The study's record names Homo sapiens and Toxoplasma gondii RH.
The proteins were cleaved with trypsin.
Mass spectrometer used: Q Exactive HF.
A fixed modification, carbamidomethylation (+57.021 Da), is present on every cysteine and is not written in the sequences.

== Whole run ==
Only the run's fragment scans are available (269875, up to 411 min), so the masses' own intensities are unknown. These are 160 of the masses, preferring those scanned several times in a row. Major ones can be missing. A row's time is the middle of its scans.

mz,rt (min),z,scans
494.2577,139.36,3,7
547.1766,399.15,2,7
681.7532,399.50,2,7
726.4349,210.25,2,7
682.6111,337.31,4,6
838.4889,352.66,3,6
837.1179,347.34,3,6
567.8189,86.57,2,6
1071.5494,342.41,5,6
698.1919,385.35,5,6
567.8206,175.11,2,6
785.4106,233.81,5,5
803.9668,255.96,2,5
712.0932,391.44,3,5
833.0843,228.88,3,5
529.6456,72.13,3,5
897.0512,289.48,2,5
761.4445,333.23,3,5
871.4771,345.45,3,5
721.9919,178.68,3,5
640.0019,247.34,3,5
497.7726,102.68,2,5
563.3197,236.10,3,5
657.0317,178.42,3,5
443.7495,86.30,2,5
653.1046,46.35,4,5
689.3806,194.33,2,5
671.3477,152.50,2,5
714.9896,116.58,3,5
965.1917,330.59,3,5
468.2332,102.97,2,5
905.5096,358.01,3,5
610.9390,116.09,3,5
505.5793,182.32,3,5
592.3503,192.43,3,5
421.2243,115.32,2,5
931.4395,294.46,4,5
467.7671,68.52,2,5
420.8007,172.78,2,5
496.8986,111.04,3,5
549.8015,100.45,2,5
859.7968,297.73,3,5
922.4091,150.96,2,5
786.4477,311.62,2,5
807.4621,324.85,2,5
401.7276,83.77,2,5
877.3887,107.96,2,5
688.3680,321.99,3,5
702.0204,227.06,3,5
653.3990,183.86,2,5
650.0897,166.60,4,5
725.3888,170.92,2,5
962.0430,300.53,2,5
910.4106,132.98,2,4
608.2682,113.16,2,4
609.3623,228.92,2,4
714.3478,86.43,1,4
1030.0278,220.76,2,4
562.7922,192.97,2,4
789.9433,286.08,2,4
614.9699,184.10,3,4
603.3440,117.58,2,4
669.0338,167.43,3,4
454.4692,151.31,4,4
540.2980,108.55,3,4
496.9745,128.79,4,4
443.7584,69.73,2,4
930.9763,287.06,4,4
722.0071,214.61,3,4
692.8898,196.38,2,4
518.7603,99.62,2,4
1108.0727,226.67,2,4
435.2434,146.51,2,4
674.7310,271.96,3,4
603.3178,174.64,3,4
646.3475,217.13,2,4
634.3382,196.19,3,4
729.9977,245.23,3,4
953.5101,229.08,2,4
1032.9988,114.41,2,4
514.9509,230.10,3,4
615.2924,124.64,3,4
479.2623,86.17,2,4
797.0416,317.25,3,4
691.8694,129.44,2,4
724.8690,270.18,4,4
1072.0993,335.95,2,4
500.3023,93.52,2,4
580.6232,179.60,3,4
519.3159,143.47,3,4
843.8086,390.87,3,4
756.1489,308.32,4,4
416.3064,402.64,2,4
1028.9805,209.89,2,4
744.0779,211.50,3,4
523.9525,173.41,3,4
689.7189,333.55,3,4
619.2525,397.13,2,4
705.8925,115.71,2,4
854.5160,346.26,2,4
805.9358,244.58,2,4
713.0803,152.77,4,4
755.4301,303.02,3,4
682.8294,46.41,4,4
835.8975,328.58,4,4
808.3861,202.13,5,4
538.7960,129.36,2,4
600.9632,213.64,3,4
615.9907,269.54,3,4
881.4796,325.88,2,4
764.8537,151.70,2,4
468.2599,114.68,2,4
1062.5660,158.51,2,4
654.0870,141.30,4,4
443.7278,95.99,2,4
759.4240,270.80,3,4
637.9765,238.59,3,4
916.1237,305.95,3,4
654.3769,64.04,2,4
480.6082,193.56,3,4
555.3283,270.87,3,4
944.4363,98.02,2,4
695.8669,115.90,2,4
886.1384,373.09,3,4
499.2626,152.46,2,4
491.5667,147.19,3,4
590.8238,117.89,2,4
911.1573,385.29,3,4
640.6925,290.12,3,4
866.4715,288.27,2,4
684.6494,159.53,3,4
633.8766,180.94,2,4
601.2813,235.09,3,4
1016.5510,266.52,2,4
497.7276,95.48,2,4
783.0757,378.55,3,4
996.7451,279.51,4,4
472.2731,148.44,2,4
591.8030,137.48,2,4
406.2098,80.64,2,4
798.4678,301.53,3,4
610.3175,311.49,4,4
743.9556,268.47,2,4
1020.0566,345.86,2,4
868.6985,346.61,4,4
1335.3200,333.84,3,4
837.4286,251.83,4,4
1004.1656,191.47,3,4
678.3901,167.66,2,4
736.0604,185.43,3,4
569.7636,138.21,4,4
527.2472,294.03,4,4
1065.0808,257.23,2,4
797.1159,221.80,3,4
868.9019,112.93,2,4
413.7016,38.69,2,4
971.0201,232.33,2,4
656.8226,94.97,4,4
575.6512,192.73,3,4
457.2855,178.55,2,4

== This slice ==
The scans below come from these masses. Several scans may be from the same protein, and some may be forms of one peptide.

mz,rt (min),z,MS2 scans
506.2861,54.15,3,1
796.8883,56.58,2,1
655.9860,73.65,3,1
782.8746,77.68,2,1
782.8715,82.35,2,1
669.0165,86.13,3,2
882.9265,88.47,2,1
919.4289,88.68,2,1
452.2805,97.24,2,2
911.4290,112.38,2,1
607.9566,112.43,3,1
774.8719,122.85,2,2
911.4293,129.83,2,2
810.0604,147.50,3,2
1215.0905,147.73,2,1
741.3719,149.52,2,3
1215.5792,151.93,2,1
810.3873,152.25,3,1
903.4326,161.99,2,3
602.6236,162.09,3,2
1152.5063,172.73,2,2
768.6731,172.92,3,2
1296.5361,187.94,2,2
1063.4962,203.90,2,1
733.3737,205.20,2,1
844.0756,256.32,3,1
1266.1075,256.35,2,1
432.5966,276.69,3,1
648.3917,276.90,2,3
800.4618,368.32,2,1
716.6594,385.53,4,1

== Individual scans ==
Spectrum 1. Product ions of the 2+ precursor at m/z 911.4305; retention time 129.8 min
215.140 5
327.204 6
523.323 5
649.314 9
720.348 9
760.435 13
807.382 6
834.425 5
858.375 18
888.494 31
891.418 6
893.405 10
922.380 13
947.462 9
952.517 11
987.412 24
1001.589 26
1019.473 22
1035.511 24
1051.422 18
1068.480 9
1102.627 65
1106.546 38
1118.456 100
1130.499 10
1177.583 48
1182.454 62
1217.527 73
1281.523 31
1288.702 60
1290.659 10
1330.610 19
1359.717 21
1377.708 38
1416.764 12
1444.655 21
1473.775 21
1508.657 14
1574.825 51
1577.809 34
Best hit: TLVNLVMENEENNM(+15.99)R, 90%
Source protein: Anonymous antigen-1 (TGVEG_312630, A0A125YHE8, Toxoplasma gondii)
Fragment matches:
  1118.456 y9-CH4SO
  1217.527 y10-CH4SO
  1182.454 y9
  1281.523 y10
  987.412 y8-CH4SO
  1444.655 y12-CH4SO
  1330.610 y11-CH4SO
  1051.422 y8
  858.375 y7-CH4SO
  1508.657 y12
  922.380 y7
  215.140 b2
  523.323 b5-H2O

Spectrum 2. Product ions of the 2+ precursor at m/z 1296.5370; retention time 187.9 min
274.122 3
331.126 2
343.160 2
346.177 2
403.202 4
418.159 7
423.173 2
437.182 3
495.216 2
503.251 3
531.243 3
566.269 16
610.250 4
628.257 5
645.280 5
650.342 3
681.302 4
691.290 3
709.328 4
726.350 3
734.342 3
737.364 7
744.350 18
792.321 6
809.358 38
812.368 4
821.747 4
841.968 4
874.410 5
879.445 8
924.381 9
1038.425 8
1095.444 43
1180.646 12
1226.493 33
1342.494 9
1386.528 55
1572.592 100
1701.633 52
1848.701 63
Best hit: SSQDLNVFEWCMGNDQDYNNR, 99%
Source protein: Anonymous antigen-1 (TGVEG_312630, A0A125YHE8, Toxoplasma gondii)
Fragment matches:
  1572.592 y12
  1848.701 y14
  1386.528 y11
  1701.633 y13
  1095.444 y9
  809.358 y6
  1226.493 y10
  744.350 b7
  566.269 y4
  924.381 y7
  1038.425 y8
  418.159 b4
  792.321 y6-NH3
  645.280 b6
  628.257 b6-NH3
  874.410 b8-NH3
  403.202 y3
  681.302 y5
  726.350 b7-H2O
  531.243 b5
  331.126 int SQD
  343.160 int DLN

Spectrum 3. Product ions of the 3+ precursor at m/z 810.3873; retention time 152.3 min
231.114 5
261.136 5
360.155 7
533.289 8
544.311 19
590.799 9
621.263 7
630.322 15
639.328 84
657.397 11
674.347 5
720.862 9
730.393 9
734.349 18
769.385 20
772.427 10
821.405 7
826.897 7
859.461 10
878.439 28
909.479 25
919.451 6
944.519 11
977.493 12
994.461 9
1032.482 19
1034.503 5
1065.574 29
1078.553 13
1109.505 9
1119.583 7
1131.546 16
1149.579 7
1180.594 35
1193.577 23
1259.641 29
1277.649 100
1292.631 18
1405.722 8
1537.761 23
Best hit: FTEWNVDPYPN(+0.98)GVHDLPSNVK, 99%
Source protein: Anonymous antigen-1 (TGVEG_312630, A0A125YHE8, Toxoplasma gondii)
Fragment matches:
  1277.649 y12
  639.328 y12 2+
  1180.594 y11
  1259.641 y12-H2O
  1065.574 y10
  909.479 y8
  1537.761 y14
  769.385 y14 2+
  544.311 y5
  630.322 y12-H2O 2+
  657.397 y6
  772.427 y7
  590.799 y11 2+
  720.862 y13 2+
  533.289 y10 2+
  621.263 int PN(+0.98)GVHD
  360.155 b3-H2O
  826.897 y15 2+
  231.114 b2-H2O

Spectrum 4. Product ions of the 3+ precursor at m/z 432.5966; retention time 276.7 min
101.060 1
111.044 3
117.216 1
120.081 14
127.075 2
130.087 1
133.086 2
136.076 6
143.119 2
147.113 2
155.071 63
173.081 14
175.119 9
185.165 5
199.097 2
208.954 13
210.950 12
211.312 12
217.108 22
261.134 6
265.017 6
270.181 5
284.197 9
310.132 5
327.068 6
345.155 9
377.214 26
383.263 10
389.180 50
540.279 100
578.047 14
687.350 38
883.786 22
Best hit: VLLGLLFYTTR, 98%
Source protein: Anonymous antigen-1 (TGVEG_312630, A0A125YHE8, Toxoplasma gondii)
Fragment matches:
  540.279 y4
  687.350 y5
  377.214 y3
  120.081 imm F
  383.263 b4
  175.119 y1
  284.197 int LLG
  136.076 imm Y
  185.165 a2

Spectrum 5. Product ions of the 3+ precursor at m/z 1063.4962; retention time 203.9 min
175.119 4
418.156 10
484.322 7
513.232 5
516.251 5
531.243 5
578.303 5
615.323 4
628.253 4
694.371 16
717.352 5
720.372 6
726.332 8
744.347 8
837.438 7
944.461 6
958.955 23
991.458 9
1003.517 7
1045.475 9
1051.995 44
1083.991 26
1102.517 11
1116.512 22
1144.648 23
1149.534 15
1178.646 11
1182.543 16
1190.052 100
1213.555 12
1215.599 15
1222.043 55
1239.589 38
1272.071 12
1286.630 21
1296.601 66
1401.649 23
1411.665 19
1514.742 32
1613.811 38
Best hit: SSQDLNVFEWCM(+15.99)GNDQDYNNRIPIVR selected as M+2, 85%; or SSQDLNVFEW(+15.99)CMGNDQDYNNRIPIVR selected as M+2, 5%
Source protein: Anonymous antigen-1 (TGVEG_312630, A0A125YHE8, Toxoplasma gondii)
Fragment matches, assuming the first:
  1190.052 y19-CH4SO 2+
  1222.043 y19 2+
  1051.995 y17-CH4SO 2+
  1083.991 y17 2+
  1144.648 y9
  694.371 y11 2+
  1213.555 y19-NH3 2+
  418.156 b4
  744.347 b7
  726.332 b7-H2O
  484.322 y4
  837.438 y14 2+
  513.232 b5-H2O
  531.243 b5
  175.119 y1
  628.253 b6-NH3

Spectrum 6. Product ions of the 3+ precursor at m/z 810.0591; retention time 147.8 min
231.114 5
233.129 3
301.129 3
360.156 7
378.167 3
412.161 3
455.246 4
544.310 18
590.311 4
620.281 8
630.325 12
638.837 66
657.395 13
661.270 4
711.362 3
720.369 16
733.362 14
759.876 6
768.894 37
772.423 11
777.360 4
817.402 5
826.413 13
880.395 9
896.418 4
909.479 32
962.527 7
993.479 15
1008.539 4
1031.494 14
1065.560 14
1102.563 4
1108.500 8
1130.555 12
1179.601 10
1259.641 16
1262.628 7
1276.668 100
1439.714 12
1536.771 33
Compared with scan 3, the neutral mass is about 0.98 Da lighter. Recurring here: that scan's y5, y6, y7, y8 and y10. Moved by the same mass, divided by the ion's charge: scan 3's y11 to 1179.601, y11 2+ to 590.311, y12 to 1276.668, y12 2+ to 638.837, y13 2+ to 720.369.
Best hit: FTEWNVDPYPNGVHDLPSNVK, 99%
Source protein: Anonymous antigen-1 (TGVEG_312630, A0A125YHE8, Toxoplasma gondii)
Fragment matches:
  1276.668 y12
  638.837 y12 2+
  768.894 y14 2+
  1536.771 y14
  909.479 y8
  544.310 y5
  1259.641 y12-NH3
  720.369 y13 2+
  1065.560 y10
  826.413 y15 2+
  657.395 y6
  630.325 y12-NH3 2+
  772.423 y7
  1179.601 y11
  620.281 int PNGVHD
  360.156 b3-H2O
  231.114 b2-H2O
  817.402 y15-H2O 2+
  661.270 b5-NH3
  590.311 y11 2+
  455.246 y8 2+
  777.360 b6
  1008.539 y9
  711.362 y13-H2O 2+
  301.129 int WN
  378.167 b3

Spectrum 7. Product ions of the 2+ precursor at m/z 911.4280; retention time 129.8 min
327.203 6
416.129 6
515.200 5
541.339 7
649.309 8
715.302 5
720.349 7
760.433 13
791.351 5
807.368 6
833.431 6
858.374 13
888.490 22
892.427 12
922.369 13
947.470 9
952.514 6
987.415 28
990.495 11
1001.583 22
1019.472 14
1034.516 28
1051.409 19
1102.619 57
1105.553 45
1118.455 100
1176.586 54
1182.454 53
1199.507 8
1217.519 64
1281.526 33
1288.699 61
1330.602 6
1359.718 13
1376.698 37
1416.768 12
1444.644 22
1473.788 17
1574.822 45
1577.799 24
Same precursor as scan 1 and at about the same time. Shared peaks include scan 1's y7, y8, y9 and y10.
Best hit: TLVNLVMENEENNM(+15.99)R, 90%
Source protein: Anonymous antigen-1 (TGVEG_312630, A0A125YHE8, Toxoplasma gondii)
Fragment matches:
  1118.455 y9-CH4SO
  1217.519 y10-CH4SO
  1182.454 y9
  1281.526 y10
  987.415 y8-CH4SO
  1444.644 y12-CH4SO
  1051.409 y8
  922.369 y7
  858.374 y7-CH4SO
  541.339 b5
  1330.602 y11-CH4SO

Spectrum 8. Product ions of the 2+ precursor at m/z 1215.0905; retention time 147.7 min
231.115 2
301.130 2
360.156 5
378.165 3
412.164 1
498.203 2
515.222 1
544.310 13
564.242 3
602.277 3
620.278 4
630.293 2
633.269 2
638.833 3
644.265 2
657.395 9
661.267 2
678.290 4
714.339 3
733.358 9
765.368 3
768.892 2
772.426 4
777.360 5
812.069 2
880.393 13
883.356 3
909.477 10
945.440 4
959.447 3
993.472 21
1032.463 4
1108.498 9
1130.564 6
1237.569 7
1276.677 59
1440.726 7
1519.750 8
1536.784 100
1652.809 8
Best hit: FTEWNVDPYPNGVHDLPSNVK selected as M+1, 99%
Source protein: Anonymous antigen-1 (TGVEG_312630, A0A125YHE8, Toxoplasma gondii)
Fragment matches:
  1536.784 y14
  1276.677 y12
  544.310 y5
  909.477 y8
  657.395 y6
  1519.750 y14-NH3
  777.360 b6
  360.156 b3-H2O
  620.278 int PNGVHD
  678.290 b5
  772.426 y7
  638.833 y12 2+
  378.165 b3
  564.242 b4
  661.267 b5-NH3
  768.892 y14 2+
  301.130 int WN
  231.115 b2-H2O

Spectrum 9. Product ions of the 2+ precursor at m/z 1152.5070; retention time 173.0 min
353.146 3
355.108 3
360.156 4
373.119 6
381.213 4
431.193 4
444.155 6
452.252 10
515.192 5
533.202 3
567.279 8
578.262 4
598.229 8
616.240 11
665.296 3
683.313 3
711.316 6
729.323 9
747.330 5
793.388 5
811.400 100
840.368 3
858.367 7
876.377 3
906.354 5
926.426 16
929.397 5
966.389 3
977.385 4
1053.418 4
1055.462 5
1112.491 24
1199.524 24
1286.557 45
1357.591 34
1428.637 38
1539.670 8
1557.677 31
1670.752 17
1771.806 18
Best hit: ETCAATLEAASSGEDPFDAFSK, 99%
Source protein: Anonymous antigen-1 (TGVEG_312630, A0A125YHE8, Toxoplasma gondii)
Fragment matches:
  811.400 y7
  1286.557 y12
  1428.637 y14
  1357.591 y13
  1557.677 y15
  1112.491 y10
  1199.524 y11
  1771.806 y17
  1670.752 y16
  926.426 y8
  616.240 b6-H2O
  452.252 y4
  729.323 b7-H2O
  1539.670 y15-H2O
  567.279 y5
  858.367 b8-H2O
  444.155 b4-H2O
  373.119 b3-H2O
  793.388 y7-H2O
  929.397 b9-H2O
  747.330 b7
  515.192 b5-H2O
  1055.462 y9
  360.156 int DPF
  431.193 int PFDA
  381.213 y3
  578.262 int PFDAF
  876.377 b8
  533.202 b5
  665.296 int PFDAFS

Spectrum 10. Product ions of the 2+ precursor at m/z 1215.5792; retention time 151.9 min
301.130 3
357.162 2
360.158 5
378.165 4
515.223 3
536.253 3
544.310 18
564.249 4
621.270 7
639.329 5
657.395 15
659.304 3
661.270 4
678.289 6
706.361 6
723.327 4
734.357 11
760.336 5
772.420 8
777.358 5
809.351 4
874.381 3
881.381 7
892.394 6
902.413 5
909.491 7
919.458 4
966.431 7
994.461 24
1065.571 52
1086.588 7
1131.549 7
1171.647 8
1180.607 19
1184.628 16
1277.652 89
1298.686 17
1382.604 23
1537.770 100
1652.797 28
Best hit: FTEWNVDPYPN(+0.98)GVHDLPSNVK selected as M+1, 90%
Source protein: Anonymous antigen-1 (TGVEG_312630, A0A125YHE8, Toxoplasma gondii)
Fragment matches:
  1537.770 y14
  1277.652 y12
  1065.571 y10
  1652.797 y15
  1180.607 y11
  544.310 y5
  657.395 y6
  772.420 y7
  678.289 b5
  892.394 b7
  639.329 y12 2+
  360.158 b3-H2O
  760.336 b6-NH3
  777.358 b6
  661.270 b5-NH3
  564.249 b4
  378.165 b3
  301.130 int WN
  536.253 a4
  515.223 int WNVD
  874.381 b7-H2O

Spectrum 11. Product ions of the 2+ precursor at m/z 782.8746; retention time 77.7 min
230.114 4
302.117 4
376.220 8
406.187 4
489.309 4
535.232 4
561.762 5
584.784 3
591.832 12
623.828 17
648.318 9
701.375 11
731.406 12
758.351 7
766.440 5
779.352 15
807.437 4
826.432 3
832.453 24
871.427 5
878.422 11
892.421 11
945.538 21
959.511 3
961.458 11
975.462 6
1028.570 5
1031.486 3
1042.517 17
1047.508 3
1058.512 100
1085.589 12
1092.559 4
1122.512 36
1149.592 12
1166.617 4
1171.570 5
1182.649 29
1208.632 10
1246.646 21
Best hit: SINQPM(+15.99)VMLEACR, 90%
Source protein: Anonymous antigen-1 (TGVEG_312630, A0A125YHE8, Toxoplasma gondii)
Fragment matches:
  1058.512 y9-CH4SO
  1122.512 y9
  779.352 y6
  961.458 y8-CH4SO
  878.422 y7
  648.318 y5
  561.762 y9 2+
  535.232 y4
  406.187 y3

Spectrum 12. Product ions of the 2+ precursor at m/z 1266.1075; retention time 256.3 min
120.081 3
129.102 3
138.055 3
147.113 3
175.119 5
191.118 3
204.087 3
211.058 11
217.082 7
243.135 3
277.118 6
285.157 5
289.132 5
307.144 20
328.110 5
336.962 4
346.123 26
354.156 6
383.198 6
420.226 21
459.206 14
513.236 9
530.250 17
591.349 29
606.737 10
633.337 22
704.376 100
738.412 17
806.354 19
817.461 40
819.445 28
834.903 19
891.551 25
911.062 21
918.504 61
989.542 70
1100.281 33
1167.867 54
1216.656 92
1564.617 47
Best hit: SEELAFEYCNAGGIATIANVICK selected as M+1, 98%
Source protein: Anonymous antigen-1 (TGVEG_312630, A0A125YHE8, Toxoplasma gondii)
Fragment matches:
  704.376 y6
  1216.656 y12
  989.542 y9
  918.504 y8
  817.461 y7
  346.123 b3
  633.337 y5
  420.226 y3
  307.144 y2
  806.354 b7
  530.250 b5
  459.206 b4
  217.082 b2
  277.118 int FE
  328.110 b3-H2O
  285.157 int ANV
  289.132 y2-H2O
  243.135 int EL
  147.113 y1
  120.081 imm F
  129.102 y1-H2O

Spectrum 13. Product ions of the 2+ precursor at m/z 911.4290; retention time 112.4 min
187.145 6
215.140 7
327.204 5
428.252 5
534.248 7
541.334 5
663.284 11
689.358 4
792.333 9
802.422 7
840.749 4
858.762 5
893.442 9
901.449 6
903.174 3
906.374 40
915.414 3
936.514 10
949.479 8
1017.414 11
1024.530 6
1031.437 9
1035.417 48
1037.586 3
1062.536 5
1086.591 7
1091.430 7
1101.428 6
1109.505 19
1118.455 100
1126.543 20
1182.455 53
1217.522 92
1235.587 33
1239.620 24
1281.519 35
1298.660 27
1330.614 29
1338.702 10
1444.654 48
Same precursor as scan 7, but 17 min earlier. A modification may sit on another residue here, which would move the fragments between the two sites. Shared peaks include scan 7's b5, y9 and y10.
Best hit: TLVNLVM(+15.99)ENEENNMR, 99%
Source protein: Anonymous antigen-1 (TGVEG_312630, A0A125YHE8, Toxoplasma gondii)
Fragment matches:
  1118.455 y9-CH4SO
  1217.522 y10-CH4SO
  1182.455 y9
  1444.654 y12-CH4SO
  1035.417 y8
  906.374 y7
  1281.519 y10
  1330.614 y11-CH4SO
  1017.414 y8-H2O
  663.284 y5
  792.333 y6
  534.248 y4
  215.140 b2
  187.145 a2
  428.252 b4
  327.204 int LVN
  541.334 b5

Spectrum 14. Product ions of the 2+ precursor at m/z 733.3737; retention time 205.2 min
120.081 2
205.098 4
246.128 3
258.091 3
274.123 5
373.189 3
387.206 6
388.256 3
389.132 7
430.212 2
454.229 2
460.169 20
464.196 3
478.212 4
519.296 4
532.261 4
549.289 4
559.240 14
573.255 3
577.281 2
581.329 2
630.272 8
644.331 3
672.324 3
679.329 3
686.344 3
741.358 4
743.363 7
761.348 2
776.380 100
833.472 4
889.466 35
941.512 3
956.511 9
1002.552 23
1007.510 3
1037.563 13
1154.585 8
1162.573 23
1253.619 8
Best hit: FGVCLLPCMAVAK, 99%
Source protein: Anonymous antigen-1 (TGVEG_312630, A0A125YHE8, Toxoplasma gondii)
Fragment matches:
  776.380 y7
  889.466 y8
  1162.573 y10
  1002.552 y9
  460.169 int PCMA
  559.240 int PCMAV
  630.272 int PCMAVA
  389.132 int PCM
  387.206 int CLL
  274.123 int CL
  519.296 y5
  549.289 a5
  205.098 b2
  246.128 int CL-CO
  373.189 int VCL
  679.329 y6
  258.091 int PC
  388.256 y4
  464.196 b4
  120.081 imm F
  577.281 b5
  430.212 int GVCL

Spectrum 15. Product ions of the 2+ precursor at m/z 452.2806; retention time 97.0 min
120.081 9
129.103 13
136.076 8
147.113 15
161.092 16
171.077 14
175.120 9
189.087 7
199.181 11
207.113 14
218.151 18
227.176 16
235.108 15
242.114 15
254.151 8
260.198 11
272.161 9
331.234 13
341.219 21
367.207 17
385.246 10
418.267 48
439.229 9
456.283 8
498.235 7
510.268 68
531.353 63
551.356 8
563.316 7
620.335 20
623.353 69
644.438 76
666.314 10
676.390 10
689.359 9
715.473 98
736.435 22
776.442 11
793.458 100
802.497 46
Best hit: TSALLSALK, 99%
Source protein: Anonymous antigen-1 (TGVEG_312630, A0A125YHE8, Toxoplasma gondii)
Fragment matches:
  715.473 y7
  644.438 y6
  531.353 y5
  418.267 y4
  161.092 a2
  227.176 int LL
  147.113 y1
  242.114 b3-H2O
  171.077 b2-H2O
  129.103 y1-H2O
  331.234 y3
  260.198 y2
  199.181 int LL-CO
  385.246 int SALL
  272.161 int SAL
  254.151 int SAL-H2O
  189.087 b2

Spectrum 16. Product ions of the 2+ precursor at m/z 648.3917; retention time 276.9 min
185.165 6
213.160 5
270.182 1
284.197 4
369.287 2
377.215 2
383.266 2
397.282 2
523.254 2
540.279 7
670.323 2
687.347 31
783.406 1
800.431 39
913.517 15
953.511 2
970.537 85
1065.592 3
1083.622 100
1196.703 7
Same neutral mass as scan 4, at another charge and at about the same time. The peaks in common include that scan's b4, y3, y4 and y5.
Best hit: VLLGLLFYTTR, 99%
Source protein: Anonymous antigen-1 (TGVEG_312630, A0A125YHE8, Toxoplasma gondii)
Fragment matches:
  1083.622 y9
  970.537 y8
  800.431 y6
  687.347 y5
  913.517 y7
  540.279 y4
  1196.703 y10
  185.165 a2
  213.160 b2
  284.197 int LLG
  383.266 b4
  953.511 y8-NH3
  670.323 y5-NH3
  377.215 y3
  523.254 y4-NH3
  397.282 int LLGL
  783.406 y6-NH3

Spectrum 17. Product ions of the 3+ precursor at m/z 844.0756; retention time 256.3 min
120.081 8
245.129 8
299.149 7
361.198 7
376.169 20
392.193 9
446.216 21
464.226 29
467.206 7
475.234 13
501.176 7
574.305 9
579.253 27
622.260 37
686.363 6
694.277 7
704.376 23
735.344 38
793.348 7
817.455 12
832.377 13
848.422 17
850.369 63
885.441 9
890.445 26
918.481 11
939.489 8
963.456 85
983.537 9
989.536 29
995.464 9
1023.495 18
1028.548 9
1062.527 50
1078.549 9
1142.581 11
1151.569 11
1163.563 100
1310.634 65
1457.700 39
Best hit: SEELAFEYCNAGGIATIANVICK, 60%; or other, 40%
Source protein: Anonymous antigen-1 (TGVEG_312630, A0A125YHE8, Toxoplasma gondii), if the peptide is right
Fragment matches:
  989.536 y9
  704.376 y6
  817.455 y7
  120.081 imm F

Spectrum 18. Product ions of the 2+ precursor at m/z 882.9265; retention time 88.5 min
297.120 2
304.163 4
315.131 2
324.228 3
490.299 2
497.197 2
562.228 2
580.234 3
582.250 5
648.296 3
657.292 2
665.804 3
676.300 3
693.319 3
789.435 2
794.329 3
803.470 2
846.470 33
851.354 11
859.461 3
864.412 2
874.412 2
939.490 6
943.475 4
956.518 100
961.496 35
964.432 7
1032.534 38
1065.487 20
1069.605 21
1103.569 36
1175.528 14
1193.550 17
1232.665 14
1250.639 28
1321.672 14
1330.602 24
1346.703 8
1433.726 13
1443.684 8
Best hit: ENAEAFAAN(+0.98)GGIETTIR, 99%
Source protein: Anonymous antigen-1 (TGVEG_312630, A0A125YHE8, Toxoplasma gondii)
Fragment matches:
  1032.534 y10
  1103.569 y11
  961.496 y9
  846.470 y8
  1250.639 y12
  1321.672 y13
  490.299 y4
  497.197 b5-H2O
  874.412 p-NH3 2+
  315.131 b3
  297.120 b3-H2O

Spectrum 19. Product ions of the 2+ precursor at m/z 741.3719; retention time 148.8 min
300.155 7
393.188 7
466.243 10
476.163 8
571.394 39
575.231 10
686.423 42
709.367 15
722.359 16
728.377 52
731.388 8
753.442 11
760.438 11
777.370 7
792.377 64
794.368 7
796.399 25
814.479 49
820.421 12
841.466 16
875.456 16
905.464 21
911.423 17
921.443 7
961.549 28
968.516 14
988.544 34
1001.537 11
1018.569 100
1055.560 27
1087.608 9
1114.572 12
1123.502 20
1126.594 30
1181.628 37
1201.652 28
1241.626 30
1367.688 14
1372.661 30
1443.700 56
Best hit: FGVCLLPCM(+15.99)AVAK, 60%; or other, 40%
Source protein: Anonymous antigen-1 (TGVEG_312630, A0A125YHE8, Toxoplasma gondii), if the peptide is right
Fragment matches:
  792.377 y7
  728.377 y7-CH4SO
  905.464 y8
  841.466 y8-CH4SO
  709.367 p-CH4SO 2+
  1114.572 y10-CH4SO

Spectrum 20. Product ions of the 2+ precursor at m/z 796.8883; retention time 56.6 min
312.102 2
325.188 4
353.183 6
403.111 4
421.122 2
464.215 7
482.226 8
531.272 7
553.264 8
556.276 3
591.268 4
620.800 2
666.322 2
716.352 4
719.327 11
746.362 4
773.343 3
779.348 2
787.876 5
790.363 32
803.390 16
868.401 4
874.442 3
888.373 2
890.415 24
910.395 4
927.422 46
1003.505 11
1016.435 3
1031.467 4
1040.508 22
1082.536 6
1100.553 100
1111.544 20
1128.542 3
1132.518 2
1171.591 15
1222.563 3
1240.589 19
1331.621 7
Best hit: (-17.03)-QAAVEALHAQCQQR, 99%
Source protein: Anonymous antigen-1 (TGVEG_312630, A0A125YHE8, Toxoplasma gondii)
Fragment matches:
  927.422 y7
  790.363 y6
  1040.508 y8
  1111.544 y9
  1240.589 y10
  719.327 y5
  482.226 b5
  553.264 b6
  464.215 y7 2+
  353.183 b4
  787.876 p-H2O 2+
  325.188 a4
  591.268 y4
  910.395 y7-NH3
  874.442 b9
  556.276 y9 2+
  773.343 y6-NH3
  620.800 y10 2+
Another precursor seems to contribute: EMCAPLSGSQPVCR, charge 2, m/z 796.36; its peaks: b3 421.122, y4 531.272, y6 746.362, y7 803.390, y8 890.415, y9 1003.505, y10 1100.553, y11 1171.591, y12 1331.621

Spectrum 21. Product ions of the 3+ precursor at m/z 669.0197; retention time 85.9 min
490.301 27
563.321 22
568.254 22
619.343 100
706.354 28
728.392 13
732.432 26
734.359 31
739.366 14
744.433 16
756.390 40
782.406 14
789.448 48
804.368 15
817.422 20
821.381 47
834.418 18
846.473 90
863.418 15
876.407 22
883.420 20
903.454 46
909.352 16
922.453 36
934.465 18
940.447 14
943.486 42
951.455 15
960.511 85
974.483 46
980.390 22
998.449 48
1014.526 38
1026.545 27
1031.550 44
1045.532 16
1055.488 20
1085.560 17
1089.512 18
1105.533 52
Best hit: LKENAEAFAANGGIETTIR, 99%
Source protein: Anonymous antigen-1 (TGVEG_312630, A0A125YHE8, Toxoplasma gondii)
Fragment matches:
  619.343 y5
  846.473 y8
  960.511 y9
  789.448 y7
  903.454 b8
  1031.550 y10
  943.486 y9-NH3
  756.390 b7
  1014.526 y10-NH3
  490.301 y4
  732.432 y6
  1085.560 y11-NH3
  1045.532 b10
  739.366 b7-NH3
  728.392 a7

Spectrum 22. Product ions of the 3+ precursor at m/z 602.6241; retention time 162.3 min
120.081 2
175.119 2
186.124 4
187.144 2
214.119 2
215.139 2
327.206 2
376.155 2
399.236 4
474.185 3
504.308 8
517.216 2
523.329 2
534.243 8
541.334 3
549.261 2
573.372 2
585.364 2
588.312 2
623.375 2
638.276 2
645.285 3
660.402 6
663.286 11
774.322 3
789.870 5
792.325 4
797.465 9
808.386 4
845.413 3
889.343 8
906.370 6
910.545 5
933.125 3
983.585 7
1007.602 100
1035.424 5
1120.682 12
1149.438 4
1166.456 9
Relative to scan 7, the neutral mass is about 15.99 Da lighter. Shared peaks include scan 7's b5. Moved by the same mass: scan 7's y7 to 906.370, y8 to 1035.424, y9 to 1166.456.
Best hit: TLVNLVMENEENNMR, 99%
Source protein: Anonymous antigen-1 (TGVEG_312630, A0A125YHE8, Toxoplasma gondii)
Fragment matches:
  663.286 y5
  1166.456 y9
  534.243 y4
  889.343 y7-NH3
  906.370 y7
  1035.424 y8
  1149.438 y9-NH3
  792.325 y6
  774.322 y6-H2O
  541.334 b5
  645.285 y5-H2O
  187.144 a2
  523.329 b5-H2O
  175.119 y1
  517.216 y4-NH3
  215.139 b2
  623.375 b6-NH3
Another precursor seems to contribute: NVDTDAALPLHSVLSVR, charge 3, m/z 603.00; its peaks: b2 214.119, y5 573.372, y6 660.402, y7 797.465, y8 910.545, y9 1007.602, y10 1120.682

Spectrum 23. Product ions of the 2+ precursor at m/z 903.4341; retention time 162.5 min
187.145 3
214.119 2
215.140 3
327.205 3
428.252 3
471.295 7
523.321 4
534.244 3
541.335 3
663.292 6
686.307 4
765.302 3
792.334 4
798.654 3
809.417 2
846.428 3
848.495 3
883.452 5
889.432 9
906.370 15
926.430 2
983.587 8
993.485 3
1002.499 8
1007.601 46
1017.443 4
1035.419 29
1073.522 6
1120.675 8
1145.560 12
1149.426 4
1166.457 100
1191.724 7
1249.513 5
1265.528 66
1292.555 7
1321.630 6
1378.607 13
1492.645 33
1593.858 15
The same neutral mass as scan 22, in a different charge state and at about the same time. Shared peaks include that scan's b2, b5, y4, y5, y6, y7, y8 and y9.
Best hit: TLVNLVMENEENNMR, 99%
Source protein: Anonymous antigen-1 (TGVEG_312630, A0A125YHE8, Toxoplasma gondii)
Fragment matches:
  1166.457 y9
  1265.528 y10
  1492.645 y12
  1035.419 y8
  906.370 y7
  1378.607 y11
  663.292 y5
  883.452 b8-NH3
  792.334 y6
  1149.426 y9-NH3
  523.321 b5-H2O
  534.244 y4
  327.205 int LVN
  428.252 b4
  215.140 b2
  541.335 b5
  187.145 a2
  214.119 int VN

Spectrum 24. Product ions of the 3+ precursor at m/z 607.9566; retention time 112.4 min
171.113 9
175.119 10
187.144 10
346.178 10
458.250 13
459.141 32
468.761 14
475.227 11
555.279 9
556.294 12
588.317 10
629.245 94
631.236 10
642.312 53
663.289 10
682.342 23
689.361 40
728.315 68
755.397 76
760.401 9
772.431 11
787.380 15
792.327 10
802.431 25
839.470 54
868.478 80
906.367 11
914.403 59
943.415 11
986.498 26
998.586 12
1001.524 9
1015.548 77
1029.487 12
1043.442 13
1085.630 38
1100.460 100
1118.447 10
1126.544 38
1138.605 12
Same neutral mass as scan 13, at another charge and at about the same time. Recurring here: that scan's y5, y6 and y7.
Best hit: TLVNLVM(+15.99)ENEENNMR, 90%
Source protein: Anonymous antigen-1 (TGVEG_312630, A0A125YHE8, Toxoplasma gondii)
Fragment matches:
  906.367 y7
  663.289 y5
  792.327 y6
  1118.447 y9-CH4SO
  175.119 y1
  187.144 a2
Another precursor seems to contribute: TPFLLSGTSYK, charge 2, m/z 607.33; its peaks: b3 346.178, y5 555.279, y6 642.312, y7 755.397, y8 868.478, y9 1015.548

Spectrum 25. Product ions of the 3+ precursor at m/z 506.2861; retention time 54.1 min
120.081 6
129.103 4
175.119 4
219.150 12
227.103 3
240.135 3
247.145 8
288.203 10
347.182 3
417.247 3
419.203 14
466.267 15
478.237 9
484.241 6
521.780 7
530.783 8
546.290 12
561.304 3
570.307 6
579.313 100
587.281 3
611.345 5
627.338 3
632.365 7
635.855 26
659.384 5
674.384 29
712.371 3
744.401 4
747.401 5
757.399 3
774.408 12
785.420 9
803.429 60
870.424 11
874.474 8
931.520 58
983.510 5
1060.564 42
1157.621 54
Best hit: VFLPEKEKEEIR, 99%
Source protein: Anonymous antigen-1 (TGVEG_312630, A0A125YHE8, Toxoplasma gondii)
Fragment matches:
  579.313 y9 2+
  803.429 y6
  931.520 y7
  1157.621 y9
  1060.564 y8
  674.384 y5
  635.855 y10 2+
  466.267 y7 2+
  546.290 y4
  219.150 a2
  288.203 y2
  785.420 y6-H2O
  530.783 y8 2+
  247.145 b2
  521.780 y8-H2O 2+
  570.307 y9-H2O 2+
  484.241 int PEKE
  120.081 imm F
  175.119 y1
  227.103 int PE
  417.247 y3
  627.338 y10-NH3 2+

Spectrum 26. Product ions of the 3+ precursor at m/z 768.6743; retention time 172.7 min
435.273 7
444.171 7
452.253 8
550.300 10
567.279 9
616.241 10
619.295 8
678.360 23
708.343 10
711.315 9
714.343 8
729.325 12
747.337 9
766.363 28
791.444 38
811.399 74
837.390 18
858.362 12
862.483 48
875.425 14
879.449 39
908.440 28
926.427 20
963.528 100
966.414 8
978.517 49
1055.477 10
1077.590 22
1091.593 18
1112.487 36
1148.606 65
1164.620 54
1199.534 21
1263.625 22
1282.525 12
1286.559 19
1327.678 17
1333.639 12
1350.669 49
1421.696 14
The same neutral mass as scan 9, at another charge and at about the same time. Recurring here: scan 9's y4, y5, y7, y8, y9, y10, y11 and y12.
Best hit: ETCAATLEAASSGEDPFDAFSK, 90%
Source protein: Anonymous antigen-1 (TGVEG_312630, A0A125YHE8, Toxoplasma gondii)
Fragment matches:
  811.399 y7
  1112.487 y10
  1199.534 y11
  926.427 y8
  1286.559 y12
  729.325 b7-H2O
  858.362 b8-H2O
  1055.477 y9
  616.241 b6-H2O
  567.279 y5
  747.337 b7
  714.343 y6
  452.253 y4
Another precursor seems to contribute: LASDGQTALQDFLR, charge 2, m/z 767.90; its peaks: y3 435.273, y4 550.300, y5 678.360, y6 791.444, y7 862.483, y8 963.528, y9 1091.593, y10 1148.606, y12 1350.669

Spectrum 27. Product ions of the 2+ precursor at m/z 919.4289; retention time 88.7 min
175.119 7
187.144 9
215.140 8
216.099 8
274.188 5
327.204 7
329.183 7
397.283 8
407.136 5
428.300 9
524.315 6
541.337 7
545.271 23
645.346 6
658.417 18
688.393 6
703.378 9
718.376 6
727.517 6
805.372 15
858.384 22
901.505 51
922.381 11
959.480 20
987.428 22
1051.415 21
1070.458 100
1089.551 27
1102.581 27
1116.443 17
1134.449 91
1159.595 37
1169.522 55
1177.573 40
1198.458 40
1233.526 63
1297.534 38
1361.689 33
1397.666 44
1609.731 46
Relative to scan 1, the neutral mass is about 16.00 Da heavier. The peaks in common include scan 1's b2, y7 and y8. Shifted by that mass: scan 1's y9 to 1198.458, y10 to 1297.534.
Best hit: TLVNLVM(+15.99)ENEENNM(+15.99)R, 90%
Source protein: Anonymous antigen-1 (TGVEG_312630, A0A125YHE8, Toxoplasma gondii)
Fragment matches:
  1134.449 y9-CH4SO
  1233.526 y10-CH4SO
  1198.458 y9
  1297.534 y10
  1051.415 y8
  922.381 y7
  187.144 a2
  215.140 b2
  541.337 b5
  175.119 y1
  524.315 b5-NH3

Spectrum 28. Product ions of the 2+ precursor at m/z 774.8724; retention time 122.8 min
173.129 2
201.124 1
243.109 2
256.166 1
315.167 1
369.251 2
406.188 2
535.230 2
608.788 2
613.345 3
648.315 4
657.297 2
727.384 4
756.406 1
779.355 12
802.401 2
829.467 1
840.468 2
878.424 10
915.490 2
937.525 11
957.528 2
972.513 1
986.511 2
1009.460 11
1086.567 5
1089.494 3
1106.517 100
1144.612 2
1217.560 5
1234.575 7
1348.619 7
Compared with scan 11, this peptide measures about 16.00 Da lighter. Shared peaks include that scan's y3, y4, y5, y6 and y7. Shifted by that mass: scan 11's y9 to 1106.517.
Best hit: SINQPMVMLEACR, 99%
Source protein: Anonymous antigen-1 (TGVEG_312630, A0A125YHE8, Toxoplasma gondii)
Fragment matches:
  1106.517 y9
  779.355 y6
  1009.460 y8
  878.424 y7
  1234.575 y10
  1348.619 y11
  1217.560 y10-NH3
  648.315 y5
  1089.494 y9-NH3
  535.230 y4
  173.129 a2
  406.188 y3
  608.788 y10-H2O 2+
  243.109 int NQ
  315.167 b3
  201.124 b2

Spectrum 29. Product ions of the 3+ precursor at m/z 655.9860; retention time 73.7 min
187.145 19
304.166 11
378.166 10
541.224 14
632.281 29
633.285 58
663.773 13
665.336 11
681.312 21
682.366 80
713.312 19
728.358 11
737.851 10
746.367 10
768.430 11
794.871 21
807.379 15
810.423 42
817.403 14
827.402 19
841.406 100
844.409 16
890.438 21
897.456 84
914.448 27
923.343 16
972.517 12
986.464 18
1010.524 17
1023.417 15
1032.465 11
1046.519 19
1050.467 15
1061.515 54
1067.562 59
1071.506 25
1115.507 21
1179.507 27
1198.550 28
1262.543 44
Compared with scan 13, this peptide measures about 144.09 Da heavier. Moved by the same mass: scan 13's y5 to 807.379 (y6 here), y7 to 1050.467 (y8 here), y8 to 1179.507 (y9 here).
Best hit: TLVNLVM(+15.99)ENEENNM(+15.99)RK, 90%
Source protein: Anonymous antigen-1 (TGVEG_312630, A0A125YHE8, Toxoplasma gondii)
Fragment matches:
  1262.543 y10-CH4SO
  1179.507 y9
  1115.507 y9-CH4SO
  681.312 y11-CH4SO 2+
  187.145 a2
  713.312 y11 2+
  986.464 y8-CH4SO
  1050.467 y8
  807.379 y6
  663.773 y10 2+

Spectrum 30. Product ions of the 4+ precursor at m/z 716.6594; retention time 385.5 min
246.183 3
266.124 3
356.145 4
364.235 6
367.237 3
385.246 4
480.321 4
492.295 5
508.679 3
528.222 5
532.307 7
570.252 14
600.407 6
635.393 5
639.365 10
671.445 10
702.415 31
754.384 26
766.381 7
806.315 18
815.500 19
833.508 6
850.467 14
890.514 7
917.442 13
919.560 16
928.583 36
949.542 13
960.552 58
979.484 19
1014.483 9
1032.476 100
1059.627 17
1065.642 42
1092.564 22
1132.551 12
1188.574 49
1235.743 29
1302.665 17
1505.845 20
Best hit: LIHQFDYDVGLLTLGIHLLGIQSAVK, 99%
Source protein: Anonymous antigen-1 (TGVEG_312630, A0A125YHE8, Toxoplasma gondii)
Fragment matches:
  1032.476 b8
  1188.574 b10
  1065.642 y10
  928.583 y9
  702.415 y7
  1235.743 y12
  754.384 b6
  815.500 y8
  917.442 b7
  639.365 b5
  1014.483 b8-H2O
  532.307 y5
  364.235 b3
  492.295 b4
  528.222 int HQFD
  385.246 int GLLT
  266.124 int HQ
  246.183 y2

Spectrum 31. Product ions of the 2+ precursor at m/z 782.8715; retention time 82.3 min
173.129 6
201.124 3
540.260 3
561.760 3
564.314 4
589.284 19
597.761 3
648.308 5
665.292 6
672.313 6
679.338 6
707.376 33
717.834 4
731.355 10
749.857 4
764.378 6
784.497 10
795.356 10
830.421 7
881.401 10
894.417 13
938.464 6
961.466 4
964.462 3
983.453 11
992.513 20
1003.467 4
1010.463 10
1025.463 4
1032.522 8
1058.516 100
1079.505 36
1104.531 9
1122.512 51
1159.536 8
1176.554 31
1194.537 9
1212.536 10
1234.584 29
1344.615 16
The same precursor as scan 11, but 5 min later. A modification may sit on another residue here, which would move the fragments between the two sites. The peaks in common include that scan's y5, y9 and y9 2+.
Best hit: SINQPMVM(+15.99)LEACR, 99%
Source protein: Anonymous antigen-1 (TGVEG_312630, A0A125YHE8, Toxoplasma gondii)
Fragment matches:
  1058.516 y9-CH4SO
  1122.512 y9
  894.417 y7
  731.355 y6-CH4SO
  795.356 y6
  1159.536 b10
  830.421 y7-CH4SO
  173.129 a2
  648.308 y5
  961.466 y8-CH4SO
  1025.463 y8
  561.760 y9 2+
  201.124 b2
Another precursor seems to contribute: TVQGPPTSDDIFER, charge 2, m/z 781.38; its peaks: y4 564.314, y5 679.338, y7 881.401, y9 1079.505, y10 1176.554

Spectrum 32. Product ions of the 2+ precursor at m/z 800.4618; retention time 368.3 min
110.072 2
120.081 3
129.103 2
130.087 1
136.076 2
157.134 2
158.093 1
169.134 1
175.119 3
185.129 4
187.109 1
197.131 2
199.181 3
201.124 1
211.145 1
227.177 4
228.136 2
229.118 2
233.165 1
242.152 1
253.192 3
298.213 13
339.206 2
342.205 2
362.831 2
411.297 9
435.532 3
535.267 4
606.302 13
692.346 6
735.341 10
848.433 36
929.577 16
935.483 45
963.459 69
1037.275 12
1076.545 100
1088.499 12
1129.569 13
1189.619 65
Best hit: ALLLLLDIEASLCR, 99%
Source protein: Anonymous antigen-1 (TGVEG_312630, A0A125YHE8, Toxoplasma gondii)
Fragment matches:
  1076.545 y9
  963.459 y8
  1189.619 y10
  848.433 y7
  298.213 b3
  606.302 y5
  735.341 y6
  411.297 b4
  227.177 int LL
  185.129 b2
  535.267 y4
  175.119 y1
  199.181 int LL-CO
  342.205 int LLD
  229.118 int LD
  157.134 a2
  201.124 int SL
  158.093 y1-NH3

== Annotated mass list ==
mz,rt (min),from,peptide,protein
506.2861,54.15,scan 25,VFLPEKEKEEIR,Anonymous antigen-1 (A0A125YHE8)
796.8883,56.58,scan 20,(-17.03)-QAAVEALHAQCQQR,Anonymous antigen-1 (A0A125YHE8)
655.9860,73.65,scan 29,TLVNLVM(+15.99)ENEENNM(+15.99)RK,Anonymous antigen-1 (A0A125YHE8)
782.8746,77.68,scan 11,SINQPM(+15.99)VMLEACR,Anonymous antigen-1 (A0A125YHE8)
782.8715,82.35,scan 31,SINQPMVM(+15.99)LEACR,Anonymous antigen-1 (A0A125YHE8)
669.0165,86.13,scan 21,LKENAEAFAANGGIETTIR,Anonymous antigen-1 (A0A125YHE8)
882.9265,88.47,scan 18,ENAEAFAAN(+0.98)GGIETTIR,Anonymous antigen-1 (A0A125YHE8)
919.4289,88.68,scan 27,TLVNLVM(+15.99)ENEENNM(+15.99)R,Anonymous antigen-1 (A0A125YHE8)
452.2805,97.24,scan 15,TSALLSALK,Anonymous antigen-1 (A0A125YHE8)
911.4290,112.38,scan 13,TLVNLVM(+15.99)ENEENNMR,Anonymous antigen-1 (A0A125YHE8)
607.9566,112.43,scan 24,TLVNLVM(+15.99)ENEENNMR,Anonymous antigen-1 (A0A125YHE8)
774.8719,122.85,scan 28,SINQPMVMLEACR,Anonymous antigen-1 (A0A125YHE8)
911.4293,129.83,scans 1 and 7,TLVNLVMENEENNM(+15.99)R,Anonymous antigen-1 (A0A125YHE8)
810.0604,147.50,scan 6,FTEWNVDPYPNGVHDLPSNVK,Anonymous antigen-1 (A0A125YHE8)
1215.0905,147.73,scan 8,FTEWNVDPYPNGVHDLPSNVK selected as M+1,Anonymous antigen-1 (A0A125YHE8)
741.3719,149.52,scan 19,FGVCLLPCM(+15.99)AVAK (uncertain),"Anonymous antigen-1 (A0A125YHE8), if the peptide is right"
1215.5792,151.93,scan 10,FTEWNVDPYPN(+0.98)GVHDLPSNVK selected as M+1,Anonymous antigen-1 (A0A125YHE8)
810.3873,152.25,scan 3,FTEWNVDPYPN(+0.98)GVHDLPSNVK,Anonymous antigen-1 (A0A125YHE8)
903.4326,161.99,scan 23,TLVNLVMENEENNMR,Anonymous antigen-1 (A0A125YHE8)
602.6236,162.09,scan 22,TLVNLVMENEENNMR,Anonymous antigen-1 (A0A125YHE8)
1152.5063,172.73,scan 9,ETCAATLEAASSGEDPFDAFSK,Anonymous antigen-1 (A0A125YHE8)
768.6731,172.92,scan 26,ETCAATLEAASSGEDPFDAFSK,Anonymous antigen-1 (A0A125YHE8)
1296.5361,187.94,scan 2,SSQDLNVFEWCMGNDQDYNNR,Anonymous antigen-1 (A0A125YHE8)
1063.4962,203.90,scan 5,SSQDLNVFEWCM(+15.99)GNDQDYNNRIPIVR selected as M+2 (site uncertain),Anonymous antigen-1 (A0A125YHE8)
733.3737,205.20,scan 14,FGVCLLPCMAVAK,Anonymous antigen-1 (A0A125YHE8)
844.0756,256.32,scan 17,SEELAFEYCNAGGIATIANVICK (uncertain),"Anonymous antigen-1 (A0A125YHE8), if the peptide is right"
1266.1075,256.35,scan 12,SEELAFEYCNAGGIATIANVICK selected as M+1,Anonymous antigen-1 (A0A125YHE8)
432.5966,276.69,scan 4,VLLGLLFYTTR,Anonymous antigen-1 (A0A125YHE8)
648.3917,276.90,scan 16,VLLGLLFYTTR,Anonymous antigen-1 (A0A125YHE8)
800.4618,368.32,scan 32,ALLLLLDIEASLCR,Anonymous antigen-1 (A0A125YHE8)
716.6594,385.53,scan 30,LIHQFDYDVGLLTLGIHLLGIQSAVK,Anonymous antigen-1 (A0A125YHE8)

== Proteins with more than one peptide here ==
- Scans 1, 2, 3, 4, 5, 6, 7, 8, 9, 10, 11, 12, 13, 14, 15, 16, 18, 20, 21, 22, 23, 24, 25, 26, 27, 28, 29, 30, 31 and 32: 17 peptides of Anonymous antigen-1 (TGVEG_312630, A0A125YHE8, Toxoplasma gondii). These scans cover residues 2093-2121, 2129-2187, 2232-2278, 2284-2297, 2439-2447, 2465-2486, 2495-2515, 2526-2537 and 2540-2565 of its 2639 residues. Scans 17 and 19 may belong here too.